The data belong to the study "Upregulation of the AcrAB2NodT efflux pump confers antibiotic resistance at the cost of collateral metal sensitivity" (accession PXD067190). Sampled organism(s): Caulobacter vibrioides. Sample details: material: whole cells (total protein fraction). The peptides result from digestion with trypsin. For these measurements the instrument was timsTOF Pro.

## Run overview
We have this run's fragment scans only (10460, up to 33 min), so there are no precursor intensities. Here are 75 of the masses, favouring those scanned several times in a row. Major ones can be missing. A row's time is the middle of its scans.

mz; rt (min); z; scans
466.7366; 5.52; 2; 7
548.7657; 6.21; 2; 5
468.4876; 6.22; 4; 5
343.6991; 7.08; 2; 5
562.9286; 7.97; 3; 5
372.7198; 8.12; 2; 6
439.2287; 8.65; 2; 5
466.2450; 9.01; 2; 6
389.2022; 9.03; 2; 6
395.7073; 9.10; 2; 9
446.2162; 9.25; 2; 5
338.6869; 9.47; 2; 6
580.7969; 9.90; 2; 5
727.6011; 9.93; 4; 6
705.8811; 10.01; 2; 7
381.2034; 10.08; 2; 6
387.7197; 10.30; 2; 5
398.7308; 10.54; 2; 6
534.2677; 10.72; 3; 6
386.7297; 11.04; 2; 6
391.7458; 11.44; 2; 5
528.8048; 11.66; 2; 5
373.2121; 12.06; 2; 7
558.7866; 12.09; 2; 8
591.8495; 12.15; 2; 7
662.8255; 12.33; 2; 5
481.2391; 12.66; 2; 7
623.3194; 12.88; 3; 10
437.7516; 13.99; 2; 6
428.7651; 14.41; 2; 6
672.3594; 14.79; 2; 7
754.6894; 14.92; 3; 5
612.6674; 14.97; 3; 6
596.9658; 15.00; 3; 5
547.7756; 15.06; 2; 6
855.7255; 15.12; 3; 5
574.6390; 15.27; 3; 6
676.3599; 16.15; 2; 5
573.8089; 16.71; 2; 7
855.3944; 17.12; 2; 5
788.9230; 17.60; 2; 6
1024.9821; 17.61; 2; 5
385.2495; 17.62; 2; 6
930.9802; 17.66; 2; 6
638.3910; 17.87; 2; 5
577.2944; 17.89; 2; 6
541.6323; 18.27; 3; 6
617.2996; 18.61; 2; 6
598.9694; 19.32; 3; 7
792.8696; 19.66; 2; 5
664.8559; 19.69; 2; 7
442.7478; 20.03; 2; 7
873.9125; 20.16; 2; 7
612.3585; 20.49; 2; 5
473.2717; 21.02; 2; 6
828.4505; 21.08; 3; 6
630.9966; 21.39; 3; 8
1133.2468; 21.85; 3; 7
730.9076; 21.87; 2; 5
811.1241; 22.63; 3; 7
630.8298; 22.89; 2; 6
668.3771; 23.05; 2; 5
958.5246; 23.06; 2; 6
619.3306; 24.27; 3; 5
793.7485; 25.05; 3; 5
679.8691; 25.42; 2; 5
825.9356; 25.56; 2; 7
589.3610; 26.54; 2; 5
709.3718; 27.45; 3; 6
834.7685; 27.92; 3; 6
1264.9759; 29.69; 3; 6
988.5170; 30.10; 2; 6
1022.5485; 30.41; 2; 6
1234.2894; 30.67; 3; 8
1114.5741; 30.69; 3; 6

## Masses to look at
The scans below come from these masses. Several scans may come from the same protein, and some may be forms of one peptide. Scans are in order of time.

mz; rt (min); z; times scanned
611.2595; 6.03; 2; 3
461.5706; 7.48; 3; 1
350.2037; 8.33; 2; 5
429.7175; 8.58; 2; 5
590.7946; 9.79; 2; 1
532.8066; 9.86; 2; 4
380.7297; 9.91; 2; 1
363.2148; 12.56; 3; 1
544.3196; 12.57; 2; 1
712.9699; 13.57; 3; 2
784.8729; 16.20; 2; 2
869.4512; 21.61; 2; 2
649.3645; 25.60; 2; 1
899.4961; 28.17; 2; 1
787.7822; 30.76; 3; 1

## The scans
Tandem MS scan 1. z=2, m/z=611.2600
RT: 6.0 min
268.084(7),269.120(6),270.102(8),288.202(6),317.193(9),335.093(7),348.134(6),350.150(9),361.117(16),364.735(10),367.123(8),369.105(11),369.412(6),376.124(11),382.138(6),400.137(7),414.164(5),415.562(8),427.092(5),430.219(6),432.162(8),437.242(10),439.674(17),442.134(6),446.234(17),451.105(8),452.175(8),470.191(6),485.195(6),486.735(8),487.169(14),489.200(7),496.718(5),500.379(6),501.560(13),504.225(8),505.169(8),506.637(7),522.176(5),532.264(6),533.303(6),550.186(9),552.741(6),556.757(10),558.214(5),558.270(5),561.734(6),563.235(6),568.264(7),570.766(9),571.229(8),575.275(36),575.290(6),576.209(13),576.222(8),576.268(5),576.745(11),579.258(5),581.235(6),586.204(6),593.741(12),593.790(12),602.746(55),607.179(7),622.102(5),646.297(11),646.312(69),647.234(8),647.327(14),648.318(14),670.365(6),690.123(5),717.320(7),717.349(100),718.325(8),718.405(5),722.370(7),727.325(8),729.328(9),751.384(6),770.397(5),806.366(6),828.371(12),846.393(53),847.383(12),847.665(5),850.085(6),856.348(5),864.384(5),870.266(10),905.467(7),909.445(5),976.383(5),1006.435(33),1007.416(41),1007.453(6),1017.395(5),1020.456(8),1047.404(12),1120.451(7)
Peptide call: TNC(cam)EAAEEAAR (prob. 99%)
Source protein: Ribonuclease E (rne, Q9A749)
Fragment matches: {"y7": 717.349, "y6": 646.312, "parent-NH3(2+)": 602.746, "y8": 846.393, "y5": 575.275, "y9": 1006.435, "y4": 446.234, "int(C(cam)EA)": 361.117, "b4-H2O": 487.169, "b5": 576.209, "y8-H2O": 828.371, "b10": 1047.404, "b3": 376.124, "y3": 317.193, "b4": 505.169, "b6": 647.234, "y10": 1120.451, "a3": 348.134, "b9": 976.383}

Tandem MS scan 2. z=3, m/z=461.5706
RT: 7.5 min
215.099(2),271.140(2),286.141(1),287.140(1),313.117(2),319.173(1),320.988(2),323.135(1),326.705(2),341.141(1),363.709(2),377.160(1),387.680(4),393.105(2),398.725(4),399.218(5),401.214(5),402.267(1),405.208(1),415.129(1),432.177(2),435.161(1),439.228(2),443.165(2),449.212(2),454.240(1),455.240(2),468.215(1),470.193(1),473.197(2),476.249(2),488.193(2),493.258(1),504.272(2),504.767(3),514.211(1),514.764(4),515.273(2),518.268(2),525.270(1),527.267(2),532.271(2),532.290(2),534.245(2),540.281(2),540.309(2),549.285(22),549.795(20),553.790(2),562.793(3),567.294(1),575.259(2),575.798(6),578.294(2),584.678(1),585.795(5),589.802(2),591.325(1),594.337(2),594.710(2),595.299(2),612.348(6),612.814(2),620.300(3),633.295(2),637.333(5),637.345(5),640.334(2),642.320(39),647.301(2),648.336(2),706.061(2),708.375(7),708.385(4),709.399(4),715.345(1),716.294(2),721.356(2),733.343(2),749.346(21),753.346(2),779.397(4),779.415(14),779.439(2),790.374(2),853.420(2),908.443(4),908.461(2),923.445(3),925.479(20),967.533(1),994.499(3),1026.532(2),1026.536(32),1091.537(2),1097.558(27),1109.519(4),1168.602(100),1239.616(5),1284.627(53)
Peptide call: VDAATEAAPRPER (prob. 99%)
Source protein: Ribonuclease E (rne, Q9A749)
Fragment matches: {"y11": 1168.602, "y12(2+)": 642.320, "y10": 1097.558, "y10(2+)": 549.285, "y8": 925.479, "y7-NH3": 779.415, "y6-NH3": 708.375, "y11-H2O(2+)": 575.798, "y5-NH3": 637.345, "y3": 401.214, "y7(2+)": 398.725, "y9-H2O(2+)": 504.767, "y9": 1026.532, "b11(2+)": 540.281, "y8-NH3": 908.461, "b2": 215.099, "y8-H2O(2+)": 454.240, "y2-NH3": 287.140, "y5-NH3(2+)": 319.173, "b3": 286.141}

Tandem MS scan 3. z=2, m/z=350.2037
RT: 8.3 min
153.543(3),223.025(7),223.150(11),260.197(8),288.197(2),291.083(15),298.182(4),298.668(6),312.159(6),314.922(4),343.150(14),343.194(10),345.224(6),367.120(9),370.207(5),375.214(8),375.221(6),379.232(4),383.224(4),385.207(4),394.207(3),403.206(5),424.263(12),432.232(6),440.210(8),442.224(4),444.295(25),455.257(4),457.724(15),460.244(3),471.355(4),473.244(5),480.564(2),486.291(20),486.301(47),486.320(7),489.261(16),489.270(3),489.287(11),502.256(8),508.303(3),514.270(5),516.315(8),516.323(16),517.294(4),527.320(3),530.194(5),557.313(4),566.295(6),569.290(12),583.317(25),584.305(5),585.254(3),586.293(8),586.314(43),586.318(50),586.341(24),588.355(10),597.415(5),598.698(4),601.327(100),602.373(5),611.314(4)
Peptide call: no peptide assigned

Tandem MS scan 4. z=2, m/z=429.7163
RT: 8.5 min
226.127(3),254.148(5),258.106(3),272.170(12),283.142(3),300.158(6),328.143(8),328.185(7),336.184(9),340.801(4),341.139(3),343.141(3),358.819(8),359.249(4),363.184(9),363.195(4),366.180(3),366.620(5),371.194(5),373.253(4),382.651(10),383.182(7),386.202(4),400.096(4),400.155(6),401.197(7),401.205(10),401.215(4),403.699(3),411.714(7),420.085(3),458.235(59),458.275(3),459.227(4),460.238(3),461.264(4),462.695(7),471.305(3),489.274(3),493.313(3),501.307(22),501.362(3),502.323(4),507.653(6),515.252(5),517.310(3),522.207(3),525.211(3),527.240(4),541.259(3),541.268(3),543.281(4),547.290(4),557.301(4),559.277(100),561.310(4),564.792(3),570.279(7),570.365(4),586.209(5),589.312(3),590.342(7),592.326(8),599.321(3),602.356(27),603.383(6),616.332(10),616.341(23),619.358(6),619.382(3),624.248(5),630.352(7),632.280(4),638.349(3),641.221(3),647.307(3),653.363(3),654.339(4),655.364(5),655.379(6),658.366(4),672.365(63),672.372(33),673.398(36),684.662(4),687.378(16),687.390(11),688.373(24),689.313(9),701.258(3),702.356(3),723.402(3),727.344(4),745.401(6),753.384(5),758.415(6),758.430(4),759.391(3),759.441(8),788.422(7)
Peptide call: DALTGEPR (prob. 95%)
Source protein: Thioredoxin domain-containing protein (CC_0375, Q9AB57)
Fragment matches: {"y5": 559.277, "y6": 672.365, "y4": 458.235, "y2": 272.170, "b4": 401.205, "b3": 300.158, "y7-H2O(2+)": 363.195, "y3": 401.215, "y5-H2O": 541.268}

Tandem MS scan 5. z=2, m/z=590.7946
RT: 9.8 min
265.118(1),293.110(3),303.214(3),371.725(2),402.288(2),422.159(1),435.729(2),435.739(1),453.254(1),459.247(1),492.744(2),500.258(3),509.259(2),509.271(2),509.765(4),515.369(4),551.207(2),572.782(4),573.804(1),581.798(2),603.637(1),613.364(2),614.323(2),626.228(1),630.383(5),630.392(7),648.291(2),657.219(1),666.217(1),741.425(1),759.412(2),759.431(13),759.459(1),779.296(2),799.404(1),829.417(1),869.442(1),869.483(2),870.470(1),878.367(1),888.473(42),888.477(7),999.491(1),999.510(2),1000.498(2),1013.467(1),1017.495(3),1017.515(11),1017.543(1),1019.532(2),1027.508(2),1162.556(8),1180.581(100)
Peptide call: YEEEDLVKR (prob. 99%)
Source protein: Ribonuclease E (rne, Q9A749)
Fragment matches: {"parent": 1180.581, "y6": 759.431, "y8": 1017.515, "y7": 888.477, "y5": 630.392, "y4": 515.369, "b2": 293.110, "y2": 303.214, "y8-H2O(2+)": 500.258, "y3": 402.288, "y8(2+)": 509.259, "y8-NH3": 1000.498, "b6": 779.296, "b4": 551.207, "y5-NH3": 613.364, "parent-H2O(2+)": 581.798, "y8-H2O": 999.510, "b3": 422.159, "a2": 265.118, "y7-H2O(2+)": 435.739, "b5": 666.217, "b7": 878.367, "y6-H2O": 741.425, "y7-H2O": 870.470}

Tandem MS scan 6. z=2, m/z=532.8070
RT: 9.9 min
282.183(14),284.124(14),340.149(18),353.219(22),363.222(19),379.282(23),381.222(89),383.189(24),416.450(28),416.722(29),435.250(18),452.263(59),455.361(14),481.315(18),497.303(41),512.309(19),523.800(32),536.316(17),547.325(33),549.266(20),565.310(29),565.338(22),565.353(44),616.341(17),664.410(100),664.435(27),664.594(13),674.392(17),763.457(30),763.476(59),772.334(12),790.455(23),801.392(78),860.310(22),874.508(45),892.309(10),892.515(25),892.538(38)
Peptide call: ATEVVLAPHK (prob. 99%)
Source protein: Homogentisate 1,2-dioxygenase (hmgA, Q9A5B8)
Fragment matches: {"y6": 664.410, "y3": 381.222, "y4": 452.263, "y7": 763.476, "y8-H2O": 874.508, "parent-H2O(2+)": 523.800, "y8": 892.515, "b4-H2O": 383.189, "y5": 565.338, "b3-H2O": 284.124}

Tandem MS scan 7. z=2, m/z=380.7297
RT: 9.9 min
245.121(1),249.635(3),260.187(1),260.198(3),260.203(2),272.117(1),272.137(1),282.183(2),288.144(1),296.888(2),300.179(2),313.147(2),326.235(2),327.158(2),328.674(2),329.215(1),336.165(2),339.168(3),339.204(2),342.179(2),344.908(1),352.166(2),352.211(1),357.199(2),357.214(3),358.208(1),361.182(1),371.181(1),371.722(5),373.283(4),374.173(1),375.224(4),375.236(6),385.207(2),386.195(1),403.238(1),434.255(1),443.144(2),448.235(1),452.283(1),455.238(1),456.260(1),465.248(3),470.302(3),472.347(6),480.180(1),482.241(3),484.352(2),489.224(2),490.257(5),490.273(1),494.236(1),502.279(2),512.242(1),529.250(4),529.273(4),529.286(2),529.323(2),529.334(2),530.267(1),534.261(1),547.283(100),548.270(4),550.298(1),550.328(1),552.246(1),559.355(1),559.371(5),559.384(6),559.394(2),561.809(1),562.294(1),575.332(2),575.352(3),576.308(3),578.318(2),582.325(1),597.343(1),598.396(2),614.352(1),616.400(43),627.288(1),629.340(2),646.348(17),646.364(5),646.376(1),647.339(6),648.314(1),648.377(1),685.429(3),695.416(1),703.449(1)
Peptide call: GSGSVILK (prob. 99%)
Source protein: Ribonuclease E (rne, Q9A749)
Fragment matches: {"y6": 616.400, "y4": 472.347, "y5": 559.384, "y3": 373.283, "y7-H2O": 685.429, "int(GSVI)": 357.214, "y2": 260.198, "y6-H2O": 598.396, "b7": 614.352}

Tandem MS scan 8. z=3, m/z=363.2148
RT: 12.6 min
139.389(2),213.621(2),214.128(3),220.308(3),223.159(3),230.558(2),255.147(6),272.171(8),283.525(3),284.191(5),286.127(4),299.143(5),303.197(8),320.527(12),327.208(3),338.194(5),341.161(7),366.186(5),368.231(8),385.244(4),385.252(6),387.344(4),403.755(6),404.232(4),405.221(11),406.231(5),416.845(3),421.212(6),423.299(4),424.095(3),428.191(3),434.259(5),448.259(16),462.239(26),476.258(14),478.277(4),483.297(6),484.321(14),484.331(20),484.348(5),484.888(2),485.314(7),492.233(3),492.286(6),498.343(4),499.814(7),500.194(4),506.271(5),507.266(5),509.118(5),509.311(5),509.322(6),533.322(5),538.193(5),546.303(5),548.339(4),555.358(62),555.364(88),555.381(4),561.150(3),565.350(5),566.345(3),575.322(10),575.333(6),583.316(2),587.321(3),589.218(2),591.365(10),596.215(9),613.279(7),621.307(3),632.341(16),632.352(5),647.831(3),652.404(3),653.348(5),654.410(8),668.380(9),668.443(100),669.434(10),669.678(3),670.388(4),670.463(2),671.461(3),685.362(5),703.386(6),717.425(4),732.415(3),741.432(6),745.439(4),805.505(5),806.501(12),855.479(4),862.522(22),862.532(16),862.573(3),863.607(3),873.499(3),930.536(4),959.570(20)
Peptide call: AGPGHIAVIPR (prob. 99%)
Source protein: Homogentisate 1,2-dioxygenase (hmgA, Q9A5B8)
Fragment matches: {"y6": 668.443, "y5": 555.358, "y8": 862.522, "y9": 959.570, "b10-H2O(2+)": 448.259, "y4": 484.321, "int(PGHIA)": 476.258, "y9(3+)": 320.527, "int(PGHI)": 405.221, "y2": 272.171, "y3-NH3": 368.231, "b8": 703.386, "y3": 385.252, "y2-NH3": 255.147, "y7": 805.505}

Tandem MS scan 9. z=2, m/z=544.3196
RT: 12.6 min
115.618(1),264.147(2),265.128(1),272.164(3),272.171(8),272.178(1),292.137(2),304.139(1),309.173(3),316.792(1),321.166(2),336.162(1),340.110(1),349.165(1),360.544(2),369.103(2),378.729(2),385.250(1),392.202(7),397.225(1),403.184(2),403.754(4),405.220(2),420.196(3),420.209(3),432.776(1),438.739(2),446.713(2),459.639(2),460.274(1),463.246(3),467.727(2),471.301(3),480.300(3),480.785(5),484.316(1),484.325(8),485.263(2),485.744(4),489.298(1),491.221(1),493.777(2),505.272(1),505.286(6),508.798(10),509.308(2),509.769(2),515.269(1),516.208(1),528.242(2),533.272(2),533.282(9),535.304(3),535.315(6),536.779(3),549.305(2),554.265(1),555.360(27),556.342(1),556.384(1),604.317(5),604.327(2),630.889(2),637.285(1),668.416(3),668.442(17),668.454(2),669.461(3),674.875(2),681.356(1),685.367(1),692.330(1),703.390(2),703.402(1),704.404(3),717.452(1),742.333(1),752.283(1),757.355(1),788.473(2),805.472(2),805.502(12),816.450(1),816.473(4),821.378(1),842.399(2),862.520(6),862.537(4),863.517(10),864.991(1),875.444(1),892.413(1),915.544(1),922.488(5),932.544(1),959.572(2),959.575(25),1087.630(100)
Same neutral mass as scan 8, at another charge and at about the same time. Shared peaks include that scan's y2, y3, y4, y5, y6, y7, y8 and y9.
Peptide call: AGPGHIAVIPR (prob. 99%)
Source protein: Homogentisate 1,2-dioxygenase (hmgA, Q9A5B8)
Fragment matches: {"parent": 1087.630, "y5": 555.360, "y9": 959.575, "y6": 668.442, "y7": 805.502, "y10(2+)": 508.798, "b6": 533.282, "y4": 484.325, "y2": 272.171, "a5": 392.202, "a6": 505.286, "y8": 862.520, "parent-H2O(2+)": 535.315, "b7": 604.317, "b9": 816.473, "b5": 420.196, "y9(2+)": 480.300, "b8": 703.390, "int(PGHI)": 405.220, "y7-NH3": 788.473, "int(PGH)": 292.137, "b8-H2O": 685.367, "y3": 385.250, "b4-H2O": 265.128, "b6-H2O": 515.269}

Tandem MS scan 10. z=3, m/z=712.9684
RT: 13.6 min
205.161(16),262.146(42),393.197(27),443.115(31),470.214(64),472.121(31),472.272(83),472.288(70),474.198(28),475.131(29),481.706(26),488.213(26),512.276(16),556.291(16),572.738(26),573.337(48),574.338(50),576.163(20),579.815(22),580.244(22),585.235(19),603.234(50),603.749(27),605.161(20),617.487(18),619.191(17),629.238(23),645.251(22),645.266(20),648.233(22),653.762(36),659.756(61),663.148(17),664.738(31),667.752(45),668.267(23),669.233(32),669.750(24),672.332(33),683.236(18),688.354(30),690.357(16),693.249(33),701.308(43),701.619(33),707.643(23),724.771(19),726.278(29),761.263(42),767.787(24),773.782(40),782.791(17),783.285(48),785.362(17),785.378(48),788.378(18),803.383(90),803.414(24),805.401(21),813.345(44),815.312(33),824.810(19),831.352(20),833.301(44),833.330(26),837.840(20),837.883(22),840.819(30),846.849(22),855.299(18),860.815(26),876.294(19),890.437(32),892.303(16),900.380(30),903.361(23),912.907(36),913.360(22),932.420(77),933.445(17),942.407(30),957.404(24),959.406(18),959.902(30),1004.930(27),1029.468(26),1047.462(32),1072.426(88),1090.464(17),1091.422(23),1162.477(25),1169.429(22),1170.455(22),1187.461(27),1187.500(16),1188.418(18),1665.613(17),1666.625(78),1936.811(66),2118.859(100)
Peptide call: EALMRDDSGDDEDDTPISR (prob. 99%)
Source protein: Ribonuclease E (rne, Q9A749)
Fragment matches: {"y7": 803.383, "b10-H2O": 1072.426, "y8": 932.420, "y4": 472.288, "y17": 1936.811, "b11(2+)": 603.234, "y5": 573.337, "y7-H2O": 785.378, "b12(2+)": 667.752, "b15(2+)": 833.301, "b7-H2O": 813.345, "y2": 262.146, "b14-H2O(2+)": 773.782, "y12(2+)": 653.762, "y9": 1047.462, "b8-H2O": 900.380, "y6": 688.354, "y17-H2O(2+)": 959.902, "b11-H2O": 1187.461, "y7-H2O(2+)": 393.197, "b9(2+)": 488.213, "y10-H2O(2+)": 572.738, "y9-H2O": 1029.468, "y10": 1162.477, "b9-H2O": 957.404, "y16-H2O(2+)": 903.361, "y15(2+)": 846.849, "y12-NH3(2+)": 645.266, "b7": 831.352, "y15-H2O(2+)": 837.840, "b15-NH3(2+)": 824.810, "b11-NH3": 1188.418, "b14(2+)": 782.791, "b10": 1090.464, "b15": 1665.613}

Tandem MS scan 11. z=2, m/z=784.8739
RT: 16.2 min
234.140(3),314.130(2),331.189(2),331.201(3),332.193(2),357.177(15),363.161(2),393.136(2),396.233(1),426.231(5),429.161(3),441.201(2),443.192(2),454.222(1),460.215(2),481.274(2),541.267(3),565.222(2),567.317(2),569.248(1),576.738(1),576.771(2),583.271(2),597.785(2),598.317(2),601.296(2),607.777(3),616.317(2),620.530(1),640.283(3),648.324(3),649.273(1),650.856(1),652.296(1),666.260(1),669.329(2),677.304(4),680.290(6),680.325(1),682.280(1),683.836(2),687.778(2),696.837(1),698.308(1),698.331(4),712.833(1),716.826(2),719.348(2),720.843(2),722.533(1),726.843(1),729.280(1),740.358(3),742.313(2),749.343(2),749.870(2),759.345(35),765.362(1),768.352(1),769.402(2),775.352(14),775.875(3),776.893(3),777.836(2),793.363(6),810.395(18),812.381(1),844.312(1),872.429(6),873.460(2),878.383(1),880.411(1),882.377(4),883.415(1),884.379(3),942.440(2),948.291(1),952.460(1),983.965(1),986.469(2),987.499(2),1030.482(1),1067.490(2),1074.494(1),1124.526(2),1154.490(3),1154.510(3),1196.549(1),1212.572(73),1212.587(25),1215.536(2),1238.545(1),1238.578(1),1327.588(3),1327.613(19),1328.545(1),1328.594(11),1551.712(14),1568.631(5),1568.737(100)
Peptide call: AGLDPENLPESDPSK (prob. 99%)
Source protein: Nitronate monooxygenase (CA606_09680, A0A290MRX4)
Fragment matches: {"parent": 1568.737, "y11": 1212.572, "y7": 759.345, "y12": 1327.613, "b8": 810.395, "b4": 357.177, "b8-NH3": 793.363, "b7-NH3": 680.290, "y8": 872.429, "a5": 426.231, "parent-H2O(2+)": 775.875, "y3": 331.201, "int(PESD)": 429.161, "y14-H2O(2+)": 740.358, "y2": 234.140, "y7-NH3": 742.313, "y11-H2O(2+)": 597.785, "b6": 583.271, "y14(2+)": 749.343, "y9": 986.469, "int(PES)": 314.130, "y13(2+)": 720.843, "b5": 454.222, "b12": 1238.545, "int(PENLPE)": 680.325}

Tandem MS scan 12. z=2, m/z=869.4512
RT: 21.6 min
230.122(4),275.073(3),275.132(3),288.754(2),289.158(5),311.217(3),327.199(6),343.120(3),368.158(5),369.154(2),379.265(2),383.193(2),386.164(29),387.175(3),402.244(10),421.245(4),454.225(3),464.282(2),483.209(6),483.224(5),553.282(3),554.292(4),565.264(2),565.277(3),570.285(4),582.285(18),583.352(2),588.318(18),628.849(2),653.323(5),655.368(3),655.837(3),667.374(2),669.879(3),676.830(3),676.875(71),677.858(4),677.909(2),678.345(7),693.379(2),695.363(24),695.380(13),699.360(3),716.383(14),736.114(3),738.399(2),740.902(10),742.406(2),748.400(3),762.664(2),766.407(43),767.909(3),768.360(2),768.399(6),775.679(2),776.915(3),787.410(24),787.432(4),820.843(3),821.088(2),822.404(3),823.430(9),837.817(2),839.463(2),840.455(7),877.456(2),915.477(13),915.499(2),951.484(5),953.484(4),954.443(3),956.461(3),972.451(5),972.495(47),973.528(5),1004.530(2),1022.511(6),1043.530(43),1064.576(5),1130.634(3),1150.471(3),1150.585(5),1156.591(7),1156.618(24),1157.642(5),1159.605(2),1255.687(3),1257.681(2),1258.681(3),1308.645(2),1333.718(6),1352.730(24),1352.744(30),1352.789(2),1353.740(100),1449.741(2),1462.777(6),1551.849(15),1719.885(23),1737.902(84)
Peptide call: ADAQPVLAGQAQWLNR (prob. 99%)
Source protein: Peptidoglycan-associated lipoprotein (pal, Q9A3H5)
Fragment matches: {"parent": 1737.902, "y12(2+)": 676.875, "y8": 972.495, "y9": 1043.530, "b8": 766.407, "y12": 1352.744, "b4": 386.164, "y6": 787.410, "y10": 1156.618, "y4": 588.318, "b6": 582.285, "y14": 1551.849, "y5": 716.383, "b7": 695.380, "y7": 915.477, "y3": 402.244, "y13(2+)": 740.902, "b9": 823.430, "b7-NH3": 678.345, "b11": 1022.511, "b4-H2O": 368.158, "b10": 951.484, "y2": 289.158, "b12": 1150.585, "b5": 483.224, "a6": 554.292, "y14-NH3(2+)": 767.909, "b8-H2O": 748.400, "y11": 1255.687, "y5-NH3": 699.360, "b11-H2O": 1004.530, "a7": 667.374, "b6-NH3": 565.264, "b14": 1449.741}

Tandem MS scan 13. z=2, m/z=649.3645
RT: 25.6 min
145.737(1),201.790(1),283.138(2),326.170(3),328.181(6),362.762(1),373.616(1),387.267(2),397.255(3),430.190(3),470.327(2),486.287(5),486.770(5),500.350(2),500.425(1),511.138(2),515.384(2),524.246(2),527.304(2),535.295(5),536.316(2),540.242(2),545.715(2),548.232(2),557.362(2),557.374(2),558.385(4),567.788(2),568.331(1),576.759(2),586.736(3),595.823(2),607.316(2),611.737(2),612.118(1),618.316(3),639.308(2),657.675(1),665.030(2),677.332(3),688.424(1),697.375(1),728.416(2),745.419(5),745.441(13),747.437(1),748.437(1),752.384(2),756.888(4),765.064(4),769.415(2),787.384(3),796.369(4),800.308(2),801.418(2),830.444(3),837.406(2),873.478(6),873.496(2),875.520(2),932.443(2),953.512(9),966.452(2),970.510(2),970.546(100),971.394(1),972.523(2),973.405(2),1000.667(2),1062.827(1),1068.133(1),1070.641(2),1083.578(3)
Peptide call: LDVPQGMGLIVR (prob. 99%)
Source protein: Ribonuclease E (rne, Q9A749)
Fragment matches: {"y9": 970.546, "y7": 745.441, "y9-NH3": 953.512, "b3": 328.181, "b5-H2O": 535.295, "y8": 873.496, "y5": 557.374, "int(PQG)": 283.138, "y4": 500.350, "y7-NH3": 728.416, "y3": 387.267, "y6": 688.424}

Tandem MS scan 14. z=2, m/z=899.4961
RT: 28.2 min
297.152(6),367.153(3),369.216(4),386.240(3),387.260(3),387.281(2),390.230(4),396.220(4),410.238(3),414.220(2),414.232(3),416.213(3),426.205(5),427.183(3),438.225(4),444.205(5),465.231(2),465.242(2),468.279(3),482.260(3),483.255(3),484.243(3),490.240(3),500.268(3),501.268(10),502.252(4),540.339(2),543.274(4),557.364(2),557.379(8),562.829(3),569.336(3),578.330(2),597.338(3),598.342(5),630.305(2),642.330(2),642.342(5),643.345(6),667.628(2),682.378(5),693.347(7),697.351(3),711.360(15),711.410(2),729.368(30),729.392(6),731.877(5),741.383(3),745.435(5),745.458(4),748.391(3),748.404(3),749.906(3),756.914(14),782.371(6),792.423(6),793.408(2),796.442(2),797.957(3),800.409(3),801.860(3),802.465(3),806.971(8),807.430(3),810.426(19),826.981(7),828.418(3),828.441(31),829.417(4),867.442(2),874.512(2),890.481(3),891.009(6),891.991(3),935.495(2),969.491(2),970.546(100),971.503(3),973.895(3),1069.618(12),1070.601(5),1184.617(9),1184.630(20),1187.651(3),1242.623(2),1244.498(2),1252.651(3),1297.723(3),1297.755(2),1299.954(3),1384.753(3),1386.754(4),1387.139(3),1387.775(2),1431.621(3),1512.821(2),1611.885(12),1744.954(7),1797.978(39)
Compared with scan 13, the neutral mass is about 500.26 Da heavier. Shared peaks include scan 13's y5, y7 and y9. Moved by the same mass: that scan's b3 to 828.441 (b8 here).
Peptide call: SVVQSLDVPQGMGLIVR (prob. 99%)
Source protein: Ribonuclease E (rne, Q9A749)
Fragment matches: {"y9": 970.546, "parent": 1797.978, "b8": 828.441, "b7": 729.368, "y11": 1184.630, "b8-H2O": 810.426, "b7-H2O": 711.360, "y14(2+)": 756.914, "y10": 1069.618, "y15": 1611.885, "b5": 501.268, "y5": 557.379, "int(QSLD)": 444.205, "y7": 745.435, "b4-H2O": 396.220, "b4": 414.232, "b5-NH3": 484.243, "parent-H2O(2+)": 890.481, "y12": 1297.723, "b5-H2O": 483.255, "y14-NH3(2+)": 748.404, "y13": 1384.753, "a4": 386.240, "y14": 1512.821}

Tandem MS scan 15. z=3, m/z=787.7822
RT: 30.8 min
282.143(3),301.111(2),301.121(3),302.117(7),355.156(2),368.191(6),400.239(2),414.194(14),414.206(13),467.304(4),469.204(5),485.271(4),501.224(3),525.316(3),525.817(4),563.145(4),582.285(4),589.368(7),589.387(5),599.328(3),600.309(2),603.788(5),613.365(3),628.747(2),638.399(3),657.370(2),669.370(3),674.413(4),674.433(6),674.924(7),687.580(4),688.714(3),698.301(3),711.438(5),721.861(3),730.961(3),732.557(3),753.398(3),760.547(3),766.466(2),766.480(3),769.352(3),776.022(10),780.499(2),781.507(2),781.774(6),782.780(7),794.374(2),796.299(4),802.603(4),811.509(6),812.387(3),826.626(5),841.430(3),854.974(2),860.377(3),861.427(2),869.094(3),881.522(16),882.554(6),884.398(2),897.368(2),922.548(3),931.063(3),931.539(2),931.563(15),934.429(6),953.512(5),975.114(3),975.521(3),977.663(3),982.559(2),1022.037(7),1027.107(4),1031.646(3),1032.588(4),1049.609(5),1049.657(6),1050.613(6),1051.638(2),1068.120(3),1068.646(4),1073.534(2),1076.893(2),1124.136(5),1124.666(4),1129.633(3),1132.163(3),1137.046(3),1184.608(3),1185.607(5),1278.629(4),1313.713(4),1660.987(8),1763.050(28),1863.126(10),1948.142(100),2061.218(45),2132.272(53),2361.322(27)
Peptide call: NDALSVTEALGLKPAAVLLSPGPK (prob. 99%)
Source protein: Aminodeoxychorismate/anthranilate synthase component II (B7Z12_06840, A0A258DAC7)
Fragment matches: {"y20": 1948.142, "y22": 2132.272, "y21": 2061.218, "parent": 2361.322, "y18(2+)": 881.522, "b4": 414.194, "y17": 1660.987, "y12(2+)": 589.368, "parent-H2O(3+)": 781.774, "y11 M+1": 1050.613, "y7": 711.438, "y11": 1049.609, "y23(2+)": 1124.136, "b12 M+1": 1185.607, "y11-NH3": 1032.588, "y5": 485.271, "y14(2+)": 674.413, "b6-H2O": 582.285, "y11(2+) M+1": 525.817, "b8-H2O": 812.387, "b5": 501.224, "y16(2+)": 766.480, "b12": 1184.608, "y11(2+)": 525.316, "y19-NH3(2+)": 922.548, "y19(2+)": 931.063, "y15(2+)": 730.961, "b6": 600.309, "b20(2+)": 982.559, "b3": 301.111, "b9-NH3": 884.398}

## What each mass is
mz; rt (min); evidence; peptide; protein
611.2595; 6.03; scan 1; TNC(cam)EAAEEAAR; rne
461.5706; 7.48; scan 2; VDAATEAAPRPER; rne
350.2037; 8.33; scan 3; unlabelled; -
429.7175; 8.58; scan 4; DALTGEPR; Thioredoxin domain-containing protein (Q9AB57)
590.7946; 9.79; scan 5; YEEEDLVKR; rne
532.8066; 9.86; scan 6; ATEVVLAPHK; hmgA
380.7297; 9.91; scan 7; GSGSVILK; rne
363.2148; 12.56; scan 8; AGPGHIAVIPR; hmgA
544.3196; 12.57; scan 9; AGPGHIAVIPR; hmgA
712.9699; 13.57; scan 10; EALMRDDSGDDEDDTPISR; rne
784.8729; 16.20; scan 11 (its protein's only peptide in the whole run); AGLDPENLPESDPSK; Nitronate monooxygenase (A0A290MRX4) (rests on one peptide)
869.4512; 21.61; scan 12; ADAQPVLAGQAQWLNR; pal
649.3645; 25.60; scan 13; LDVPQGMGLIVR; rne
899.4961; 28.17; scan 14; SVVQSLDVPQGMGLIVR; rne
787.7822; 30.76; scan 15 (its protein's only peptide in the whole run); NDALSVTEALGLKPAAVLLSPGPK; Aminodeoxychorismate/anthranilate synthase component II (A0A258DAC7) (rests on one peptide)

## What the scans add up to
- Scans 1, 2, 5, 7, 10, 13 and 14: 7 peptides of Ribonuclease E (rne, Q9A749). These scans cover residues 87-105, 211-227, 266-274, 379-389, 491-498 and 722-734 of its 898 residues.
- Scans 6, 8 and 9: 2 peptides of Homogentisate 1,2-dioxygenase (hmgA, Q9A5B8). These scans cover residues 167-177 and 372-381 of its 425 residues.